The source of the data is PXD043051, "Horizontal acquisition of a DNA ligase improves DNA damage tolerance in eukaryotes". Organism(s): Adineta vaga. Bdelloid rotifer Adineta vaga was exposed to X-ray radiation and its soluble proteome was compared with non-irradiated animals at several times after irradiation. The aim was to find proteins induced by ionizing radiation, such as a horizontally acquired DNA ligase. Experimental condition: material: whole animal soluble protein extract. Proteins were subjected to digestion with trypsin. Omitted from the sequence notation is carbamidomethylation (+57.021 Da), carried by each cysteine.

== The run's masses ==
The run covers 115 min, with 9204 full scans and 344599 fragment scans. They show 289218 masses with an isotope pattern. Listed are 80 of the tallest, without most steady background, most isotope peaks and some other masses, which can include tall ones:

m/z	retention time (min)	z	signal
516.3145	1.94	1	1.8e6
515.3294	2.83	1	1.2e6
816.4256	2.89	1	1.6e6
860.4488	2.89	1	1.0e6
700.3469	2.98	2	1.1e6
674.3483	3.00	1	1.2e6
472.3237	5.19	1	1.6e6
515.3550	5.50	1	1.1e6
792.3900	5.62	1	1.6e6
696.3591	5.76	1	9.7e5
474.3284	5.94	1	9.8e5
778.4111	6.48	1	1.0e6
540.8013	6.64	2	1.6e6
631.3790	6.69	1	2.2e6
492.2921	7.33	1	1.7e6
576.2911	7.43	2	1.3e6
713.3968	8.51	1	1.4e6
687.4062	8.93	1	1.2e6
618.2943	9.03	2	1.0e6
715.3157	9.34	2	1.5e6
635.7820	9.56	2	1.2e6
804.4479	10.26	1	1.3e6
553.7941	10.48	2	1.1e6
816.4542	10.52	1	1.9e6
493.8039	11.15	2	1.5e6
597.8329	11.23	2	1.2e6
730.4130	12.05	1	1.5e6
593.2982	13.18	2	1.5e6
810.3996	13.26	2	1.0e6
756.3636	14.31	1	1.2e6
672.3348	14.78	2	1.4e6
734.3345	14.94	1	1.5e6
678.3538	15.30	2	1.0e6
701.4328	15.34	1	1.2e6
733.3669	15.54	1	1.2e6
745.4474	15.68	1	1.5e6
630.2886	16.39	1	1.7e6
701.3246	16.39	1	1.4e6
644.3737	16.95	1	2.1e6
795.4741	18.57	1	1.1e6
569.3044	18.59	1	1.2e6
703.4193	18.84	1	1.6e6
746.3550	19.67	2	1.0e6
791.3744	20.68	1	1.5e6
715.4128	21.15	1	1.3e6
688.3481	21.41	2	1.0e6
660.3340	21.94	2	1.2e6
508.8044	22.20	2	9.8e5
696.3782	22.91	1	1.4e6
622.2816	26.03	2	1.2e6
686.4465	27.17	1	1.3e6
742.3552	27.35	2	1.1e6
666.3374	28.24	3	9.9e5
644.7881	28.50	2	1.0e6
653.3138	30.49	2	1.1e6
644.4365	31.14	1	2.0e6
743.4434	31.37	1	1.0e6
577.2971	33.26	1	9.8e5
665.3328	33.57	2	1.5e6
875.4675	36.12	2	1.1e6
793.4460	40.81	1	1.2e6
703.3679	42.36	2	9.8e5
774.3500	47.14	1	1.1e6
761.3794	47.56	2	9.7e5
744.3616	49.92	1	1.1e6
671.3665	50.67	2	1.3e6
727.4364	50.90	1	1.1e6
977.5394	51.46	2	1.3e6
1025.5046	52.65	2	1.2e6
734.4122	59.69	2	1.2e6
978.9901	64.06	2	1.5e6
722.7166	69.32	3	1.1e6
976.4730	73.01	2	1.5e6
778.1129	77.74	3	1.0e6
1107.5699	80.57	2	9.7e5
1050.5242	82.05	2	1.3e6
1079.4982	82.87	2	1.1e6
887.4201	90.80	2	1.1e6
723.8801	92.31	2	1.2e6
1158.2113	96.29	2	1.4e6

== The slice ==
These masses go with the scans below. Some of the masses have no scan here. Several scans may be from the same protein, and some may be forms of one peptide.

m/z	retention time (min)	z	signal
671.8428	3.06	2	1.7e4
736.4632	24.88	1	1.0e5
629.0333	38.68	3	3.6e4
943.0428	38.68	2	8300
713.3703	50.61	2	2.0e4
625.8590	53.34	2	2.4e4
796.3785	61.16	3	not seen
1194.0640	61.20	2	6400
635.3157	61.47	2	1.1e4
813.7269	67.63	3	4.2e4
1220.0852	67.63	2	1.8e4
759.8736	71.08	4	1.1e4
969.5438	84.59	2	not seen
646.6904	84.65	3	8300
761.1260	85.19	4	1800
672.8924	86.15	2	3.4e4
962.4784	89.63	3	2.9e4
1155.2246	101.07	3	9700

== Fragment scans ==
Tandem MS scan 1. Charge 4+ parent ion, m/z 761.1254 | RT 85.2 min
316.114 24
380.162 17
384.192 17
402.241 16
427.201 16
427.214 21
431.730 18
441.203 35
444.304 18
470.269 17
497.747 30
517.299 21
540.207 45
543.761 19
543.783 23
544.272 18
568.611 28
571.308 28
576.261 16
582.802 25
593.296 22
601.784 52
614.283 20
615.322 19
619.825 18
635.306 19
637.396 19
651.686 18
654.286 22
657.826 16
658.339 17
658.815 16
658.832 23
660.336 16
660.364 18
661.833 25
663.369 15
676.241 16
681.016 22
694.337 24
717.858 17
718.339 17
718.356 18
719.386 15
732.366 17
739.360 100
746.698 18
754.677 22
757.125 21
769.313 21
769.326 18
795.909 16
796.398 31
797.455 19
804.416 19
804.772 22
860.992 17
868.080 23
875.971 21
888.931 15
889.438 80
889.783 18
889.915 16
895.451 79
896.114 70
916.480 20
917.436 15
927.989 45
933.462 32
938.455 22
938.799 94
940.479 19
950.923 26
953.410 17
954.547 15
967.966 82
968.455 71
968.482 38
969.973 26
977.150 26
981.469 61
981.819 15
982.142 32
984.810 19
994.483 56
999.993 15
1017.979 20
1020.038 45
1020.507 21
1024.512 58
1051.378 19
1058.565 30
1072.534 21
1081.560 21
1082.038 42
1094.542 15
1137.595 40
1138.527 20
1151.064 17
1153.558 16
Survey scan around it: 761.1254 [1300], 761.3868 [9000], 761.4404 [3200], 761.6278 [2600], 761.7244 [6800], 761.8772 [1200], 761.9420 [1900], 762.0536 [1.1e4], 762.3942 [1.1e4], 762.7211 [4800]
Annotated peaks:
- y3 +LRR, 444.304
- y8^2, 543.761
- y10^2 +LD, 657.826
- y11^2 +Y, 739.360
- y12^2 +L, 795.909
- y14^2 +GE, 888.931
- y16^2 +GT, 967.966
- y17^2 +L, 1024.512
- y19^2 +II, 1137.595
- y20^3 +H, 804.416
- y23^3 +SGE, 895.451
- y24^3 +E, 938.455
- y25^3 +E, 981.469
- b8^2, 441.203
- b9 +I, 994.483
- b9^2, 497.747
- b11^2 +LG, 582.802
- b13^2 +TG, 661.833
- y18-NH3^2, 1072.534
Assignment: VEESGEHIILGTGELYLDCVMHDLRR
ID confidence: 99%
Source protein: 116 kDa U5 small nuclear ribonucleoprotein component (BJG266_LOCUS9322, A0A813PHM5, Adineta steineri)

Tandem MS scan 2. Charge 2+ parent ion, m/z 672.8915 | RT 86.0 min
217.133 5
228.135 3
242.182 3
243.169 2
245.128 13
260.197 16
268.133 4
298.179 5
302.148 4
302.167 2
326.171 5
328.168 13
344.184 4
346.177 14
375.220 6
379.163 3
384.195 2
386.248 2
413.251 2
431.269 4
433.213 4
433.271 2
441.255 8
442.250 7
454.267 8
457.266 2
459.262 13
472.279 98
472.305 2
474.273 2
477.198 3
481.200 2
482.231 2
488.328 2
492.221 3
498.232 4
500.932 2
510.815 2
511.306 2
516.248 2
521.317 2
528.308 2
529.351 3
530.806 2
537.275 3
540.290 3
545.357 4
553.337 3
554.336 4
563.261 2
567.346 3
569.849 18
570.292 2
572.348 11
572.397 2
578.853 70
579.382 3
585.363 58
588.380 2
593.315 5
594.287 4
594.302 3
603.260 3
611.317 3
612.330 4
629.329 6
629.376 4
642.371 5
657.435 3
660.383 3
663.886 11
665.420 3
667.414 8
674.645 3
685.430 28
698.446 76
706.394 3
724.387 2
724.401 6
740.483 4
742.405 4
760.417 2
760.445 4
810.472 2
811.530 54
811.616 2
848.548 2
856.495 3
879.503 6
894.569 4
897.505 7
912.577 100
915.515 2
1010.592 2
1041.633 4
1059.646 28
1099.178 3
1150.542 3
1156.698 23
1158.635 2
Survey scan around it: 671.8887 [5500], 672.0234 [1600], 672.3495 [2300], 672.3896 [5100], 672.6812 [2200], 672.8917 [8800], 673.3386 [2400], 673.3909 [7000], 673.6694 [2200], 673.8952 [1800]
Annotated peaks:
- y2 +LK, 260.197
- y3 +D, 375.220
- y4 +P, 472.279
- y5 +L, 585.363
- y6 +L, 698.446
- y7 +I, 811.530
- y8 +T, 912.577
- y9 +F, 1059.646
- y10 +P, 1156.698
- y10^2, 578.853
- y11^2 +T, 629.376
- b4, 433.213
- b7 +TIL, 760.417
- y2-NH3, 243.169
- y4-H2O, 454.267
- y5-H2O, 567.346
- y8-H2O, 894.569
- y9-H2O, 1041.633
- y9-H2O^2, 521.317
- y10-H2O^2, 569.849
- b5-H2O, 516.248
- b6-H2O, 629.329
- precursor-H2O^2, 663.886
- internal-PF-CO, 217.133
- internal-PF, 245.128
- internal-LPD, 326.171
- internal-TPF-H2O, 328.168
- internal-TPF, 346.177
- internal-PFTI, 459.262
- internal-PFTIL, 572.348
- internal-PFTILL, 685.430
Assignment: STPFTILLPDLK
ID confidence: 50%
Could also be: STPFTIILPDLK (50%)
Source protein: 116 kDa U5 small nuclear ribonucleoprotein component (BJG266_LOCUS9322, A0A813PHM5, Adineta steineri)

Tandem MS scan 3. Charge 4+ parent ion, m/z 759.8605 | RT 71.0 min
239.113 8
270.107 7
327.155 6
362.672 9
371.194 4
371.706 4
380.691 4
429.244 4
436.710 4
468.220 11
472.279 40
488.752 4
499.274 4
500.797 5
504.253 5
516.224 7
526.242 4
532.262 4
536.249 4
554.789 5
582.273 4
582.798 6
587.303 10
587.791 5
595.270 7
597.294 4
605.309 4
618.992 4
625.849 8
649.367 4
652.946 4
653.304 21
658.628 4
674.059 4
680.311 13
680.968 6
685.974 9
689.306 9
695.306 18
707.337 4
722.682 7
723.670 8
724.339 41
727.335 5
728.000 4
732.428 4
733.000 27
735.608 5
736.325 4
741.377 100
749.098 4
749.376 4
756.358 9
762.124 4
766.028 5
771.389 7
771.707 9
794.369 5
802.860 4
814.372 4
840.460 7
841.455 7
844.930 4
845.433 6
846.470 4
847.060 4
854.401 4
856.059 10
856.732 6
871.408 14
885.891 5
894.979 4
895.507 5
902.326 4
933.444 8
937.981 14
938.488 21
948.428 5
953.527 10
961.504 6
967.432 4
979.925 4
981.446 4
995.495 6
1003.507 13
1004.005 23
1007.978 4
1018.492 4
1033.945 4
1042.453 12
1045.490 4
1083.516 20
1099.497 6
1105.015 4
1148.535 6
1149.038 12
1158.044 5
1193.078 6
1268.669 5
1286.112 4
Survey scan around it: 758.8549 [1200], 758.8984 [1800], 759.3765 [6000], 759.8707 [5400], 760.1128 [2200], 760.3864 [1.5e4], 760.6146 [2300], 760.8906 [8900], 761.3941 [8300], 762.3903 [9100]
Annotated peaks:
- y4, 472.279
- y5 +D, 587.303
- y7 +PG, 741.377
- y7^2, 371.194
- y9 +IV, 953.527
- y13^2, 771.389
- y14^2 +F, 844.930
- y16^2 +SV, 937.981
- y17^2 +M, 1003.507
- y18^2 +C, 1083.516
- y18^3, 722.682
- y19^3 +F, 771.707
- y24^3, 933.444
- b2 +TH, 239.113
- b4 +TQ, 468.220
- b6 +GQ, 653.304
- b6^2, 327.155
- b7 +A, 724.339
- b7^2, 362.672
- b8 +F, 871.408
- b9^2 +C, 516.224
- b17^2, 1042.453
- b17^3, 695.306
- b18^3 +I, 733.000
- b19^2 +V, 1148.535
- b19^3, 766.028
- b17-NH3^2, 1033.945
- internal-PGD, 270.107
- internal-PGDPLD, 595.270
- y14^2 isotope, 845.433
- y16^2 isotope, 938.488
- y17^2 isotope, 1004.005
- b19^2 isotope, 1149.038
Assignment: THTQGQAFCMSVFHHWQIVPGDPLDK
ID confidence: 99%
Source protein: a variant or close relative of 116 kDa U5 small nuclear ribonucleoprotein component (BJG266_LOCUS9322, A0A813PHM5, Adineta steineri)

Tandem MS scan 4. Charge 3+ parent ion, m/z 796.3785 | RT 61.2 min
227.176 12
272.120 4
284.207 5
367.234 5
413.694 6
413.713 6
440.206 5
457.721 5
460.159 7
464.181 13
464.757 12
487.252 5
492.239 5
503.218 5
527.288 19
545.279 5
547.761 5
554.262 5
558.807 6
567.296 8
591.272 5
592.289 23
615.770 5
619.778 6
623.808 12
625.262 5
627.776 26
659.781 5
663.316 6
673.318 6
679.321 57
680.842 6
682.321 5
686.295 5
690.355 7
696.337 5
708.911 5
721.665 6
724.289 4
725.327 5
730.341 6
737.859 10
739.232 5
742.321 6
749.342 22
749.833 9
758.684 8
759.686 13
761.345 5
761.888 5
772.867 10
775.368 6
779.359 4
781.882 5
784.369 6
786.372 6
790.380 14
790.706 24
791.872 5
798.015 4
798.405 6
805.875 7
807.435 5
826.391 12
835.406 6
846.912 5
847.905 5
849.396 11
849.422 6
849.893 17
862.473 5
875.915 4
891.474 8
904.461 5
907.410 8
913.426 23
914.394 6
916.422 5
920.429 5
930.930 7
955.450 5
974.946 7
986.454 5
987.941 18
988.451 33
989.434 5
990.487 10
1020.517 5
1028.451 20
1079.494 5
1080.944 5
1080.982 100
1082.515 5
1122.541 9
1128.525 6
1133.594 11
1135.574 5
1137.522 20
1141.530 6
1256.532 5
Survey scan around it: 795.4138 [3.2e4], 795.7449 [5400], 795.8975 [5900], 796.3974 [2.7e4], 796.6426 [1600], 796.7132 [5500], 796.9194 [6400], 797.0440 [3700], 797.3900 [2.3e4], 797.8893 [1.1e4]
Annotated peaks:
- y5, 592.289
- y6 +S, 679.321
- y7 +F, 826.391
- y7^2, 413.694
- y8 +S, 913.426
- y9 +D, 1028.451
- y11^2 +PE, 627.776
- y13^2 +KD, 749.342
- y14^2 +L, 805.875
- y15^2 +S, 849.396
- y16^2 +Y, 930.930
- y17^2 +N, 987.941
- y19^2 +GE, 1080.982
- y20^2 +L, 1137.522
- y20^3, 758.684
- b2 +IL, 227.176
- b5 +GEN, 527.288
- b6 +Y, 690.355
- b10, 1133.594
- b10^2, 567.296
- b13^2 +PED, 737.859
- y20-H2O^2, 1128.525
- b6-NH3, 673.318
- b14-NH3^2, 772.867
- precursor-H2O^3, 790.380
- precursor-NH3^3, 790.706
- internal-GENY, 464.181
- y15^2 isotope, 849.893
Assignment: ILGENYSLKDPEDSFSCTVGR
ID confidence: 99%
Source protein: 116 kDa U5 small nuclear ribonucleoprotein component (BJG266_LOCUS9322, A0A813PHM5, Adineta steineri)

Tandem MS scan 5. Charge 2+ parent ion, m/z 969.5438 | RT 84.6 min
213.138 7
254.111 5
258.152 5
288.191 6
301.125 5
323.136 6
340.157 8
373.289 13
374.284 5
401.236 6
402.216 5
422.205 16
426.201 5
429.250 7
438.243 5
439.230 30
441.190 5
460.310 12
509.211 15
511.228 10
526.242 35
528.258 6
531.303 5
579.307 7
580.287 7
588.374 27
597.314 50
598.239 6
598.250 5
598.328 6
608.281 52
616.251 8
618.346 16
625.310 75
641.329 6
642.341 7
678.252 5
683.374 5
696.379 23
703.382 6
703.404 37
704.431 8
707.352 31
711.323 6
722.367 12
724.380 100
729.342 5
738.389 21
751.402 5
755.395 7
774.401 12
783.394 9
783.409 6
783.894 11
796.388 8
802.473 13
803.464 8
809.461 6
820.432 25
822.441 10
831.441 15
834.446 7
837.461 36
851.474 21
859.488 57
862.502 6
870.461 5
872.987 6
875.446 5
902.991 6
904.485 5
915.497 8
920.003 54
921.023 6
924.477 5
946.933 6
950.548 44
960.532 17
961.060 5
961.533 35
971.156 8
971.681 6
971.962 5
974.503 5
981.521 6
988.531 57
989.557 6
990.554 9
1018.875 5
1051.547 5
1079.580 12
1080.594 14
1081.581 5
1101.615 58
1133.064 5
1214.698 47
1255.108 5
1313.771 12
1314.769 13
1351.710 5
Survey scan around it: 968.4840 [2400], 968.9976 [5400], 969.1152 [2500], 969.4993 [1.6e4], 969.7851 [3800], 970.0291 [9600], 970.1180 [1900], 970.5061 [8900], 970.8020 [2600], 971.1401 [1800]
Annotated peaks: nothing assigned
Assignment: no reliable match

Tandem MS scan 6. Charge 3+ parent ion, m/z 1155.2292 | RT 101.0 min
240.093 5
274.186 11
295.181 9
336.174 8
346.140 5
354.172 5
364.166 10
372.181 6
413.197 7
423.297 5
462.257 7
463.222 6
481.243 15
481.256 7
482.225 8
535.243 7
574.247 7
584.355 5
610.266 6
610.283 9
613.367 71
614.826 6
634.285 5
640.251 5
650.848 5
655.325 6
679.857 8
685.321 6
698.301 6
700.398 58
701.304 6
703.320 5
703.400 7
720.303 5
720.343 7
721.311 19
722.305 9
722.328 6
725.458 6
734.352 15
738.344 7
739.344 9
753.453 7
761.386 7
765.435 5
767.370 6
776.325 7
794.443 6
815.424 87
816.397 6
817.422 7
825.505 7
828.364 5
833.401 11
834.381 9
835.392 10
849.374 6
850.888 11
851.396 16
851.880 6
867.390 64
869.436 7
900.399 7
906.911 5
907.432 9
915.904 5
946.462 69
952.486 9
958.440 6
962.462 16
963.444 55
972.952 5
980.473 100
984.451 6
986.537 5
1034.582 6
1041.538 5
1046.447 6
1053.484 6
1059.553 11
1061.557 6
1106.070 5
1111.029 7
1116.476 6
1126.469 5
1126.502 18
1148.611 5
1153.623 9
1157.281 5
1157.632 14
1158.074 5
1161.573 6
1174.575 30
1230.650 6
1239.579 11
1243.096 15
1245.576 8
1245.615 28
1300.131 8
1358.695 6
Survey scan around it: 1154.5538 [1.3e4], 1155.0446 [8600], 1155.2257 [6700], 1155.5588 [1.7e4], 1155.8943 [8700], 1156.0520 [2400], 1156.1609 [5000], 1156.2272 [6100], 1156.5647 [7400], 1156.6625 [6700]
Annotated peaks:
- y2 +VR, 274.186
- y5 +PEL, 613.367
- y6 +S, 700.398
- y7 +D, 815.424
- y8 +M, 946.462
- y9 +L, 1059.553
- y10 +D, 1174.575
- y11 +A, 1245.615
- y12 +L, 1358.695
- y12^2, 679.857
- y13^2 +Y, 761.386
- b4, 481.243
- b5 +E, 610.283
- b6 +Q, 738.344
- b7 +E, 867.390
- b8 +I, 980.473
- y9-H2O, 1041.538
- b3-H2O, 364.166
- b6-H2O, 720.343
- b6-NH3, 721.311
- b7-H2O, 849.374
- b8-H2O, 962.462
- b8-NH3, 963.444
- internal-YELE, 535.243
Assignment: FSFVEQEIPETTYELEYLADLMDSPELVR
ID confidence: 99%
Source protein: 116 kDa U5 small nuclear ribonucleoprotein component (BJG266_LOCUS9322, A0A813PHM5, Adineta steineri)

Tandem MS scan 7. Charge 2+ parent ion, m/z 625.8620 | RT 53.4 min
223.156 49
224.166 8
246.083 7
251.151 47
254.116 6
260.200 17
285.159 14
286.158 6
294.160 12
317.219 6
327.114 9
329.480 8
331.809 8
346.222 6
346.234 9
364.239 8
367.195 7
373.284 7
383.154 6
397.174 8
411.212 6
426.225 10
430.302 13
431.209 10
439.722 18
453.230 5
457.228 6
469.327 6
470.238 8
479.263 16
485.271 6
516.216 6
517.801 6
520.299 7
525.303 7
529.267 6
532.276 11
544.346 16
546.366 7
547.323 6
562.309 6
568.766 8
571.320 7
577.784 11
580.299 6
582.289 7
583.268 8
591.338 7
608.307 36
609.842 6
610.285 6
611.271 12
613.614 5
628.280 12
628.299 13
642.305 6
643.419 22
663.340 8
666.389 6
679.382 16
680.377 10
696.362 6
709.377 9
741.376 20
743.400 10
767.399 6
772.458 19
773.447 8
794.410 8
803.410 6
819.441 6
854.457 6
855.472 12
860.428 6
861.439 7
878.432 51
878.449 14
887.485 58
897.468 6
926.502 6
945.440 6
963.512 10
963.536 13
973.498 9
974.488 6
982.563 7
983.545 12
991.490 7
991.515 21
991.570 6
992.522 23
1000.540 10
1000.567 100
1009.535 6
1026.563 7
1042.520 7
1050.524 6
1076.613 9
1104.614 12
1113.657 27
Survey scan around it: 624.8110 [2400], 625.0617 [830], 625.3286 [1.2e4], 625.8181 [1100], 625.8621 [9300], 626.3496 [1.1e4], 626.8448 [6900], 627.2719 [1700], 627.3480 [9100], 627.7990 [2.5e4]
Annotated peaks:
- y2 +IK, 260.200
- y3 +L, 373.284
- y4 +G, 430.302
- y5 +N, 544.346
- y6 +V, 643.419
- y7 +E, 772.458
- y8 +D, 887.485
- y9 +I, 1000.567
- y10 +I, 1113.657
- b2 +HI, 251.151
- b3 +I, 364.239
- b4 +D, 479.263
- b5 +E, 608.307
- b7^2 +VN, 411.212
- b8 +G, 878.432
- b8^2, 439.722
- b9 +L, 991.515
- b10 +I, 1104.614
- y9-H2O, 982.563
- y9-NH3, 983.545
- b3-H2O, 346.222
- b7-H2O, 803.410
- b8-H2O, 860.428
- b8-NH3^2, 431.209
- b9-H2O, 973.498
- b9-NH3, 974.488
- a2, 223.156
- a9, 963.536
- a10, 1076.613
- internal-NGL, 285.159
- internal-IDEV, 457.228
- b9 isotope, 992.522
Assignment: HIIDEVNGLIK
ID confidence: 99%
Source protein: 116 kDa U5 small nuclear ribonucleoprotein component (BJG266_LOCUS9322, A0A813PHM5, Adineta steineri)

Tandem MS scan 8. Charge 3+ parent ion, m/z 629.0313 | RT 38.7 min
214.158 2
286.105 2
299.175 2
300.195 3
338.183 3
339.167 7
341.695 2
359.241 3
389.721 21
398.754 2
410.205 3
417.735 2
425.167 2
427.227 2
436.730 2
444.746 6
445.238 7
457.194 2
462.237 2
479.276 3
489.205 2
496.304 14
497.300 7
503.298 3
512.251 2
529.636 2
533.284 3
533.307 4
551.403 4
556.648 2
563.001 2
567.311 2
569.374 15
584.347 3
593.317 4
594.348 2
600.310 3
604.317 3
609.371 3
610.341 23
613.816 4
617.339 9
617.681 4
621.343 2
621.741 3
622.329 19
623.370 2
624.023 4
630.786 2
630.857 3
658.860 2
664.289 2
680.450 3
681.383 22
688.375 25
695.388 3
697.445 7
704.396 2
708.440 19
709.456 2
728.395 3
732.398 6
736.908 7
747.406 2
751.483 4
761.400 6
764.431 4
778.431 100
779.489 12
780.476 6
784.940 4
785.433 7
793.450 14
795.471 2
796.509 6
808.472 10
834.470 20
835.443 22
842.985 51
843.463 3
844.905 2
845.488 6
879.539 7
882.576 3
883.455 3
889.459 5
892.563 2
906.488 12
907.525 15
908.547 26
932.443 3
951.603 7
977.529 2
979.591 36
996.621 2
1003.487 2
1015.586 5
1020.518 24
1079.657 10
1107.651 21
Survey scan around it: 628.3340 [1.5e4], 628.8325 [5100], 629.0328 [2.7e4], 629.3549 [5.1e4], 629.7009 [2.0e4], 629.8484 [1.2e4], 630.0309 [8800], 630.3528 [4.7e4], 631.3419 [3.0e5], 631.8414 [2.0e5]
Annotated peaks:
- y3 +LAR, 359.241
- y4 +H, 496.304
- y5 +N, 610.341
- y6 +A, 681.383
- y7 +P, 778.431
- y7^2, 389.721
- y8 +Q, 906.488
- y9 +A, 977.529
- y12^2 +PLE, 658.860
- y13^2 +R, 736.908
- y14^2 +I, 793.450
- y15^2 +V, 842.985
- b3 +SIV, 300.195
- b5 +IR, 569.374
- b8 +PLE, 908.547
- b9 +A, 979.591
- b10 +Q, 1107.651
- b13^2 +PAN, 695.388
- y4-NH3, 479.276
- y5-NH3, 593.317
- y7-NH3, 761.400
- y8-NH3, 889.459
- y8-NH3^2, 445.238
- y13-NH3^2, 728.395
- y14-NH3^2, 784.940
- y15-NH3^2, 834.470
- b11-NH3^2, 594.348
- a9, 951.603
- a10, 1079.657
- internal-PANHL, 533.284
- internal-PANHLA, 604.317
Assignment: SIVIRPLEAQPANHLAR
ID confidence: 99%
Source protein: a variant or close relative of 116 kDa U5 small nuclear ribonucleoprotein component (BJG266_LOCUS9322, A0A813PHM5, Adineta steineri)

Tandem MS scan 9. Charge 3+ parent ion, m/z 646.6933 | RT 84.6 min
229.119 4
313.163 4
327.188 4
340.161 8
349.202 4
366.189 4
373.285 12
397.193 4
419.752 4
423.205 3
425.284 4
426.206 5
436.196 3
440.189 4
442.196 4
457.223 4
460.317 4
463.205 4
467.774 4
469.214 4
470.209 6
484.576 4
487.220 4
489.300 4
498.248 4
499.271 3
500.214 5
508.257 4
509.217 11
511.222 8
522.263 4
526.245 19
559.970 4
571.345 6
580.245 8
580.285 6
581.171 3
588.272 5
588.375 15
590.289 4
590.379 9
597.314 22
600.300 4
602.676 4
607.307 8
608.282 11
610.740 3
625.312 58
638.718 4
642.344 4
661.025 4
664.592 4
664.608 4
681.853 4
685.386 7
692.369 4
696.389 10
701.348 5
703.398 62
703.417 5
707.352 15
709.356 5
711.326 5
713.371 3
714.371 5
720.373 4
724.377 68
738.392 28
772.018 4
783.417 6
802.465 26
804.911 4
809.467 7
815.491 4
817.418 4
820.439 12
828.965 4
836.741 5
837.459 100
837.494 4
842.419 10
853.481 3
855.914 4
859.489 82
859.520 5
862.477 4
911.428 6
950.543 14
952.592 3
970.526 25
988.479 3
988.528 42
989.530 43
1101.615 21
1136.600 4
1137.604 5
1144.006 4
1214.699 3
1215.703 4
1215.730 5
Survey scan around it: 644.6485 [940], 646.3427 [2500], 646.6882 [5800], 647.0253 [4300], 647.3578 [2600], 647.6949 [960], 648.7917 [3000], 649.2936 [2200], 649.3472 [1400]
Annotated peaks: nothing assigned
Assignment: not identified

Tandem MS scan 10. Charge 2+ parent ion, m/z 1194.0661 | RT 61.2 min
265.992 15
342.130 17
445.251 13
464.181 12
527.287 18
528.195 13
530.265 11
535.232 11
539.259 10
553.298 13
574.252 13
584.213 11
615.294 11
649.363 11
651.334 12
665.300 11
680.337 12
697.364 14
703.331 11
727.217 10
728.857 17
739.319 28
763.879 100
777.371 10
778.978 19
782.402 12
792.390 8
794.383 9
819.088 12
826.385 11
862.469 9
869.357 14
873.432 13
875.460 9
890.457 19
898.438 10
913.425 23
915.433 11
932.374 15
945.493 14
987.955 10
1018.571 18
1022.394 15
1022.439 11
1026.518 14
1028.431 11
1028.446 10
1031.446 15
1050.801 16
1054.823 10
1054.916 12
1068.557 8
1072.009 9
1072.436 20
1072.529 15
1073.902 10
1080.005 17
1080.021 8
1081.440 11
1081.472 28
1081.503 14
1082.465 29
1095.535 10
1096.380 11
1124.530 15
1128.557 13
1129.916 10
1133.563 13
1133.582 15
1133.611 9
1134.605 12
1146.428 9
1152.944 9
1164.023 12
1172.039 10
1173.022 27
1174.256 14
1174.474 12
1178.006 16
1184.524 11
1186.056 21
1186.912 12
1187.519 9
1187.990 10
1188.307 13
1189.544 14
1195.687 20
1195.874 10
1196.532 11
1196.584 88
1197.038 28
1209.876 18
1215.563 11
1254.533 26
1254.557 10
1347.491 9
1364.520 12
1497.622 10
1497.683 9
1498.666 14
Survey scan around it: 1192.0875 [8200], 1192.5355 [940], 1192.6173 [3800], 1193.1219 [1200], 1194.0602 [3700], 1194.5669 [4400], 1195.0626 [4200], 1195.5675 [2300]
Same neutral mass as scan 4, at another charge and at about the same time. The peaks in common include scan 4's b5, b10, y7, y8, y9 and y17^2.
Annotated peaks:
- y7, 826.385
- y8 +S, 913.425
- y9 +D, 1028.446
- y11 +PE, 1254.533
- y13 +KD, 1497.683
- y17^2, 987.955
- b5, 527.287
- b7 +YS, 777.371
- b8 +L, 890.457
- b9 +K, 1018.571
- b10 +D, 1133.582
- b12^2 +PE, 680.337
- b16^2, 898.438
- b8-NH3, 873.432
- b13-H2O^2, 728.857
- a8, 862.469
Assignment: ILGENYSLKDPEDSFSCTVGR
ID confidence: 90%
Source protein: 116 kDa U5 small nuclear ribonucleoprotein component (BJG266_LOCUS9322, A0A813PHM5, Adineta steineri)
Probably co-isolated: VQPDIEELTPNMEDNEDADSK (2+), giving y5 535.232, b5 553.298, y9 1022.394, y12 1364.520

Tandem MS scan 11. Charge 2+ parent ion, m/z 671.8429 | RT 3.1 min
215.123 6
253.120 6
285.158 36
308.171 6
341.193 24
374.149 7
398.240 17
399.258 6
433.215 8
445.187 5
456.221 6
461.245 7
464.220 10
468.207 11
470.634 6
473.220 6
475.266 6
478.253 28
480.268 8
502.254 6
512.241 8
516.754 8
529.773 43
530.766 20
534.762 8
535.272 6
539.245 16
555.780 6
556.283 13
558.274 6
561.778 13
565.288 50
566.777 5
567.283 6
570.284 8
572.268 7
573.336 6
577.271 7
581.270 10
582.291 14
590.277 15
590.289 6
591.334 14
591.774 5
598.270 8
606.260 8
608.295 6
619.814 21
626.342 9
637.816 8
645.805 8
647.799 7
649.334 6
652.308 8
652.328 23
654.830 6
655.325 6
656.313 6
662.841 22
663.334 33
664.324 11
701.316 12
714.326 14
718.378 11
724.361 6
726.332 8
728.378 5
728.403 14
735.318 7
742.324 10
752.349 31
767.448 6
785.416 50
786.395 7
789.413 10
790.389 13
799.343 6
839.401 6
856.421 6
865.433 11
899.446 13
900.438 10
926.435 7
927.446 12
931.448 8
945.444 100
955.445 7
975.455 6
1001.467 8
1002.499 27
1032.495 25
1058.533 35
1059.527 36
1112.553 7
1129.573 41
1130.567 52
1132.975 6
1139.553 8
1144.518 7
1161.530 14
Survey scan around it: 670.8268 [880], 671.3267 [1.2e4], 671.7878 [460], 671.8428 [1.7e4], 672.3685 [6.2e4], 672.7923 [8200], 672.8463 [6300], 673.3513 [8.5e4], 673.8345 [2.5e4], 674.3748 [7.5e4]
Annotated peaks:
- y3 +HGK, 341.193
- y4 +H, 478.253
- y5 +L, 591.334
- y6 +H, 728.403
- y7 +G, 785.416
- y8 +C, 945.444
- y8^2, 473.220
- y9 +I, 1058.533
- y9^2, 529.773
- y10 +A, 1129.573
- y10^2, 565.288
- b3 +NVA, 285.158
- b4 +I, 398.240
- b5 +C, 558.274
- b7 +GH, 752.349
- b8 +L, 865.433
- b8^2, 433.215
- b9 +H, 1002.499
- b10 +H, 1139.553
- b10^2, 570.284
- y10-NH3, 1112.553
- b6-NH3, 598.270
- b7-NH3, 735.318
- b11-NH3^2, 590.277
- precursor-H2O^2, 662.841
- precursor-NH3^2, 663.334
- internal-GHL, 308.171
- y10 isotope, 1130.567
Assignment: NVAICGHLHHGK
ID confidence: 99%
Source protein: 116 kDa U5 small nuclear ribonucleoprotein component (BJG266_LOCUS9322, A0A813PHM5, Adineta steineri)

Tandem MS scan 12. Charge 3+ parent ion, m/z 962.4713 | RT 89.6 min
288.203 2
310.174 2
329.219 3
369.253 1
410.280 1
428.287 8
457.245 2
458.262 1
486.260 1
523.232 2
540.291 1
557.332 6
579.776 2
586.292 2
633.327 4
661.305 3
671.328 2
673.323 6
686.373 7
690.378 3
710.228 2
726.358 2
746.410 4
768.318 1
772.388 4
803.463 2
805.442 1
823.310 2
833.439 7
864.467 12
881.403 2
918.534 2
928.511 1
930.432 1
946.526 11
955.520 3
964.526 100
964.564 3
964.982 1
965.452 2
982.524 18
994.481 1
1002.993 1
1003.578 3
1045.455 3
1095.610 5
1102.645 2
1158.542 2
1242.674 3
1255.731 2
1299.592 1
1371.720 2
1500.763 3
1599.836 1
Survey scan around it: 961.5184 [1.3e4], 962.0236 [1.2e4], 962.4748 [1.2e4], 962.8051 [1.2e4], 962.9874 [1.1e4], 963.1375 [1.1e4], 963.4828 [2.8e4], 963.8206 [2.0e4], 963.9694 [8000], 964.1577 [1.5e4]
Against scan 1, the neutral mass is about 156.08 Da lighter. The peaks in common include that scan's b9. Shifted by that mass, divided by the ion's charge: that scan's y10^2 to 579.776 (y9^2 here), y11^2 to 661.305 (y10^2 here).
Annotated peaks:
- y2 +LR, 288.203
- y4 +HD, 540.291
- y5 +M, 671.328
- y7 +CV, 930.432
- y8 +D, 1045.455
- y8^2, 523.232
- y9 +L, 1158.542
- y9^2, 579.776
- y10^2 +Y, 661.305
- y17^2, 1002.993
- b7, 768.318
- b8 +I, 881.403
- b9 +I, 994.481
- b12^2 +LGT, 633.327
- b14^2 +GE, 726.358
- b23^2, 1299.592
Assignment: VEESGEHIILGTGELYLDCVMHDLR
ID confidence: 90%
Source protein: 116 kDa U5 small nuclear ribonucleoprotein component (BJG266_LOCUS9322, A0A813PHM5, Adineta steineri)

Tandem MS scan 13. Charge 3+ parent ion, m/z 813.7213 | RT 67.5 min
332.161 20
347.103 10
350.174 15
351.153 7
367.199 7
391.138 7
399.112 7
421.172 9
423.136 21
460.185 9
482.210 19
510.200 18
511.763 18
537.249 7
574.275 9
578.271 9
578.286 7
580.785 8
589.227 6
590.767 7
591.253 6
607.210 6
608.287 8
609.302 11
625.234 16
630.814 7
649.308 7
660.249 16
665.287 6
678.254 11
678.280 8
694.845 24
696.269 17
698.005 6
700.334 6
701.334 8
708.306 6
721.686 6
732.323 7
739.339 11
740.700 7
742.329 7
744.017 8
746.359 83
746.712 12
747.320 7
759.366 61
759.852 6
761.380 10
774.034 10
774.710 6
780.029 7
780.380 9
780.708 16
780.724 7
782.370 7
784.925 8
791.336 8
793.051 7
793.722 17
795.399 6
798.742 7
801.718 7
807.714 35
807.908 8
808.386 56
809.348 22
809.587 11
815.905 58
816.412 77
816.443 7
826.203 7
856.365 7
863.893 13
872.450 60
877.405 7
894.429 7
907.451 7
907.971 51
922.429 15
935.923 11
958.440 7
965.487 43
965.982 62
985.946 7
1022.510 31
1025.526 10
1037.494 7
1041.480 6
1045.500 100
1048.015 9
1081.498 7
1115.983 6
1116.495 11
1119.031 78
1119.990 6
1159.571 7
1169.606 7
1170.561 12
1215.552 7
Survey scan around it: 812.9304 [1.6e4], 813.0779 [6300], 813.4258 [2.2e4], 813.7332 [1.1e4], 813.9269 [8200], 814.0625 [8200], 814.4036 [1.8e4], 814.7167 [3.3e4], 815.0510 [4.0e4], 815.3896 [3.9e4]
Annotated peaks:
- y5, 578.271
- y6 +A, 649.308
- y9 +PYL, 1022.510
- y9^2, 511.763
- y10 +H, 1159.571
- y11^2 +T, 630.814
- y12^2 +Q, 694.845
- y13^2 +E, 759.366
- y14^2 +I, 815.905
- y15^2 +L, 872.450
- y16^2 +A, 907.971
- y17^2 +D, 965.487
- y18^2 +C, 1045.500
- y19^2 +F, 1119.031
- y19^3, 746.359
- b3 +TTF, 350.174
- b4 +C, 510.200
- b5 +D, 625.234
- b6 +A, 696.269
- b7 +L, 809.348
- b8 +I, 922.429
- y8-H2O, 907.451
- b3-H2O, 332.161
- b5-H2O, 607.210
- b6-H2O, 678.254
- b7-H2O, 791.336
- b19-NH3^2, 1081.498
- a4, 482.210
- precursor-H2O^3, 807.714
- internal-CDA, 347.103
- internal-FCD, 423.136
- internal-CDAL, 460.185
- y14^2 isotope, 816.412
- y17^2 isotope, 965.982
Assignment: TTFCDALIEQTHPYLASTENK
ID confidence: 99%
Source protein: 116 kDa U5 small nuclear ribonucleoprotein component (BJG266_LOCUS9322, A0A813PHM5, Adineta steineri)

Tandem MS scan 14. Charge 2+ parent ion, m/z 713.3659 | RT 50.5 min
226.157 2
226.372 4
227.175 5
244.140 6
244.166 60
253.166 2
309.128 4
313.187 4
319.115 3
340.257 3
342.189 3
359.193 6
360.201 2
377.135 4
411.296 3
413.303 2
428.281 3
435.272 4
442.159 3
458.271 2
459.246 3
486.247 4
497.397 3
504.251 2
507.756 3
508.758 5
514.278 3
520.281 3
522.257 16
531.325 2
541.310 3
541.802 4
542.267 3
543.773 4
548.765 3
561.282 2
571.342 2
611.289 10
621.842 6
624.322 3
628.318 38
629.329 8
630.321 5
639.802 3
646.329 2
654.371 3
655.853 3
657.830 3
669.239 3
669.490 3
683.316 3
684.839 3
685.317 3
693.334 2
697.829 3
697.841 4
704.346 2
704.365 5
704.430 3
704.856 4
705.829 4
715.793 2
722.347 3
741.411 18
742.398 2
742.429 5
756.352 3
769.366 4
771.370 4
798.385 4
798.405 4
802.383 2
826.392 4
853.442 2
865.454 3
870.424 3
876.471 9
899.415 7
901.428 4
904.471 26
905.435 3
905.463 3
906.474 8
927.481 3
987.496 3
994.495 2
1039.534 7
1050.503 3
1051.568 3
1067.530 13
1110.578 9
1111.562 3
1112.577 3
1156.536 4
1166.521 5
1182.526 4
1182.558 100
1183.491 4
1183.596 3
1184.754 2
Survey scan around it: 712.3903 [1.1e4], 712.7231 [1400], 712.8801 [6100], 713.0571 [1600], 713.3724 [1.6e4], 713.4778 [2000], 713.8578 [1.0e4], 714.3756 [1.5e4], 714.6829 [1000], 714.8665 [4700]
Annotated peaks:
- y2 +PK, 244.166
- y3 +D, 359.193
- y4 +Y, 522.257
- y5 +Y, 685.317
- y6 +L, 798.405
- y9 +WGD, 1156.536
- b5, 628.318
- b6 +L, 741.411
- b7 +Y, 904.471
- b8 +Y, 1067.530
- b9 +D, 1182.558
- y2-H2O, 226.157
- y4-H2O, 504.251
- b2-NH3, 253.166
- b5-NH3, 611.289
- b8-NH3, 1050.503
- a3, 428.281
- a7, 876.471
- a8, 1039.534
- precursor-H2O^2, 704.365
- precursor-NH3^2, 704.856
- internal-YYD, 442.159
Assignment: RLWGDLYYDPK
ID confidence: 99%
Source protein: a variant or close relative of 116 kDa U5 small nuclear ribonucleoprotein component (BJG266_LOCUS9322, A0A813PHM5, Adineta steineri)

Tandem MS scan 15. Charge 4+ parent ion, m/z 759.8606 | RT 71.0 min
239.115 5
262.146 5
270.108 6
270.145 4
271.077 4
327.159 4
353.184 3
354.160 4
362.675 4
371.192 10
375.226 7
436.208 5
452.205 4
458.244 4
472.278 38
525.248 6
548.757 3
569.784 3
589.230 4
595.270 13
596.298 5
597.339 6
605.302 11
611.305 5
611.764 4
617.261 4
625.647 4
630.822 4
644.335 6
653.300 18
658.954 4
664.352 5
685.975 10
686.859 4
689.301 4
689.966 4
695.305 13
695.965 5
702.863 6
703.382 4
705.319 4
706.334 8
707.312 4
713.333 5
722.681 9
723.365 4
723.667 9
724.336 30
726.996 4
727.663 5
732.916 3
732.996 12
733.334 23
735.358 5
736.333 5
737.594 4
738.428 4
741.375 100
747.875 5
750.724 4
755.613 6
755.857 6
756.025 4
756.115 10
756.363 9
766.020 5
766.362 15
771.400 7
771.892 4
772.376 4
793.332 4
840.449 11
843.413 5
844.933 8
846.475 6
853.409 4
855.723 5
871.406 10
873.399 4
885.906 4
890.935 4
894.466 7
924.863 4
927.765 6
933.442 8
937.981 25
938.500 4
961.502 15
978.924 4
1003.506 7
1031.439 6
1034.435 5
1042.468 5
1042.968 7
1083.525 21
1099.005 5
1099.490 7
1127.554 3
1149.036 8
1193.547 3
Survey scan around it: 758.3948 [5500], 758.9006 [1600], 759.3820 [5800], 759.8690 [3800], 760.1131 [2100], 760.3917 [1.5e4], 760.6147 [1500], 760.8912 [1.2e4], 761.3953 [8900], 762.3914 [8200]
The same precursor as scan 3 and at about the same time. The peaks in common include scan 3's y7^2, y13^2, y14^2, y16^2, y17^2, y18^2, y18^3 and y24^3.
Annotated peaks:
- y3 +LDK, 375.226
- y4 +P, 472.278
- y6 +GD, 644.335
- y7 +P, 741.375
- y7^2, 371.192
- y8 +V, 840.449
- y12^2, 702.863
- y13^2 +H, 771.400
- y14^2 +F, 844.933
- y15^2 +V, 894.466
- y16^2 +S, 937.981
- y16^3, 625.647
- y17^2 +M, 1003.506
- y18^2 +C, 1083.525
- y18^3, 722.681
- y24^3, 933.442
- b2 +TH, 239.115
- b5 +TQG, 525.248
- b6 +Q, 653.300
- b6^2, 327.159
- b7 +A, 724.336
- b7^2, 362.675
- b8 +F, 871.406
- b8^2, 436.208
- b9 +C, 1031.439
- b17^2, 1042.468
- b17^3, 695.305
- b18^2 +I, 1099.005
- b18^3, 732.996
- b19^3 +V, 766.020
- b22^3 +PGD, 855.723
- y7-H2O, 723.365
- b7-H2O, 706.334
- b7-NH3, 707.312
- b7-NH3^2, 354.160
- b8-H2O, 853.409
- a8, 843.413
- precursor-NH3^4, 755.613
- internal-PGD, 270.108
- internal-HWQ, 452.205
- internal-PGDPLD, 595.270
- b18^3 isotope, 733.334
- precursor-NH3^4 isotope, 755.857
- b17^2 isotope, 1042.968
Assignment: THTQGQAFCMSVFHHWQIVPGDPLDK
ID confidence: 99%
Source protein: a variant or close relative of 116 kDa U5 small nuclear ribonucleoprotein component (BJG266_LOCUS9322, A0A813PHM5, Adineta steineri)

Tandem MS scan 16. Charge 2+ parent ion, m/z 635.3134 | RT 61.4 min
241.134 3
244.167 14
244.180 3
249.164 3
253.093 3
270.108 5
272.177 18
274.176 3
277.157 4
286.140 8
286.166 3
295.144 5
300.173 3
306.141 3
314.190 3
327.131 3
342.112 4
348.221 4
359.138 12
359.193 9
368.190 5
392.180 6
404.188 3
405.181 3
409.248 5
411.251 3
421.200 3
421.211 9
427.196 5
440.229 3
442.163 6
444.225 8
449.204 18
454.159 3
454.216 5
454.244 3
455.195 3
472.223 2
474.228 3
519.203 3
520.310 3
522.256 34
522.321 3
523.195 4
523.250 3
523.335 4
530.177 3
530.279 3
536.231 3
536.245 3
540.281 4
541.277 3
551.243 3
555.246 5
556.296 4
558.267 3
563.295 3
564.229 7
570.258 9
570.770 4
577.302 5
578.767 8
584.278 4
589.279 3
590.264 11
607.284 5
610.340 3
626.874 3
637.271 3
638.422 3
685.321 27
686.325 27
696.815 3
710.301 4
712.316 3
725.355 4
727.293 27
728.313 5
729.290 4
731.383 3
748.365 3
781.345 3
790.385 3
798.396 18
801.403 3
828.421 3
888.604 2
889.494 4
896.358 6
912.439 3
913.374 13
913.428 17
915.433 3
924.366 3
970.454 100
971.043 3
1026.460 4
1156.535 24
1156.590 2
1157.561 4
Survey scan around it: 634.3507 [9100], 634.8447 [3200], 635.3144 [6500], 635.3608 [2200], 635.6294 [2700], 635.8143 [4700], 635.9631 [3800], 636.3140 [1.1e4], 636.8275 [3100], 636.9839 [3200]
Relative to scan 14, this peptide measures about 156.11 Da lighter. Shared peaks include scan 14's y2, y3, y4, y5, y6 and y9. Shifted by that mass: scan 14's b5 to 472.223 (b4 here), b7 to 748.365 (b6 here), b9 to 1026.460 (b8 here).
Annotated peaks:
- y2 +PK, 244.167
- y3 +D, 359.193
- y4 +Y, 522.256
- y5 +Y, 685.321
- y6 +L, 798.396
- y7 +D, 913.428
- y8 +G, 970.454
- y9 +W, 1156.535
- y9^2, 578.767
- b2 +LW, 300.173
- b4 +GD, 472.223
- b6 +LY, 748.365
- b8 +YD, 1026.460
- y9-NH3^2, 570.258
- b4-H2O, 454.216
- a2, 272.177
- a4, 444.225
- internal-LY, 277.157
- internal-GDL, 286.140
- internal-WGD, 359.138
- internal-DLY, 392.180
- internal-YYD, 442.163
- internal-GDLY, 449.204
- internal-DLYY, 555.246
Assignment: LWGDLYYDPK
ID confidence: 99%
Source protein: a variant or close relative of 116 kDa U5 small nuclear ribonucleoprotein component (BJG266_LOCUS9322, A0A813PHM5, Adineta steineri)

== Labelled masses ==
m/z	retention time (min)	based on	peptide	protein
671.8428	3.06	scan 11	NVAICGHLHHGK	116 kDa U5 small nuclear ribonucleoprotein component (A0A813PHM5)
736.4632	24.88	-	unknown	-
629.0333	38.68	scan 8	SIVIRPLEAQPANHLAR	a variant or close relative of 116 kDa U5 small nuclear ribonucleoprotein component (A0A813PHM5)
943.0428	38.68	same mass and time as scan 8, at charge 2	SIVIRPLEAQPANHLAR	a variant or close relative of 116 kDa U5 small nuclear ribonucleoprotein component (A0A813PHM5)
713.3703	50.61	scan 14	RLWGDLYYDPK	a variant or close relative of 116 kDa U5 small nuclear ribonucleoprotein component (A0A813PHM5)
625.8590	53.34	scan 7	HIIDEVNGLIK	116 kDa U5 small nuclear ribonucleoprotein component (A0A813PHM5)
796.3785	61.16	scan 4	ILGENYSLKDPEDSFSCTVGR	116 kDa U5 small nuclear ribonucleoprotein component (A0A813PHM5)
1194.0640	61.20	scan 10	ILGENYSLKDPEDSFSCTVGR	116 kDa U5 small nuclear ribonucleoprotein component (A0A813PHM5)
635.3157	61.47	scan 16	LWGDLYYDPK	a variant or close relative of 116 kDa U5 small nuclear ribonucleoprotein component (A0A813PHM5)
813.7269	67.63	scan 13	TTFCDALIEQTHPYLASTENK	116 kDa U5 small nuclear ribonucleoprotein component (A0A813PHM5)
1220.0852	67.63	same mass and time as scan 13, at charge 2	TTFCDALIEQTHPYLASTENK	116 kDa U5 small nuclear ribonucleoprotein component (A0A813PHM5)
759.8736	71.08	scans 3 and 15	THTQGQAFCMSVFHHWQIVPGDPLDK	a variant or close relative of 116 kDa U5 small nuclear ribonucleoprotein component (A0A813PHM5)
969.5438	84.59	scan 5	unknown	-
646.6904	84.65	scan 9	unknown	-
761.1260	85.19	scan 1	VEESGEHIILGTGELYLDCVMHDLRR	116 kDa U5 small nuclear ribonucleoprotein component (A0A813PHM5)
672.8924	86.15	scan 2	STPFTILLPDLK (I or L uncertain)	116 kDa U5 small nuclear ribonucleoprotein component (A0A813PHM5)
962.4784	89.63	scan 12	VEESGEHIILGTGELYLDCVMHDLR	116 kDa U5 small nuclear ribonucleoprotein component (A0A813PHM5)
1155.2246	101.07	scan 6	FSFVEQEIPETTYELEYLADLMDSPELVR	116 kDa U5 small nuclear ribonucleoprotein component (A0A813PHM5)

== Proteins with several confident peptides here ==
- Scans 1, 2, 3, 4, 6, 7, 8, 10, 11, 12, 13, 14, 15 and 16: 12 peptides of 116 kDa U5 small nuclear ribonucleoprotein component (BJG266_LOCUS9322, A0A813PHM5, Adineta steineri) or of its close relatives.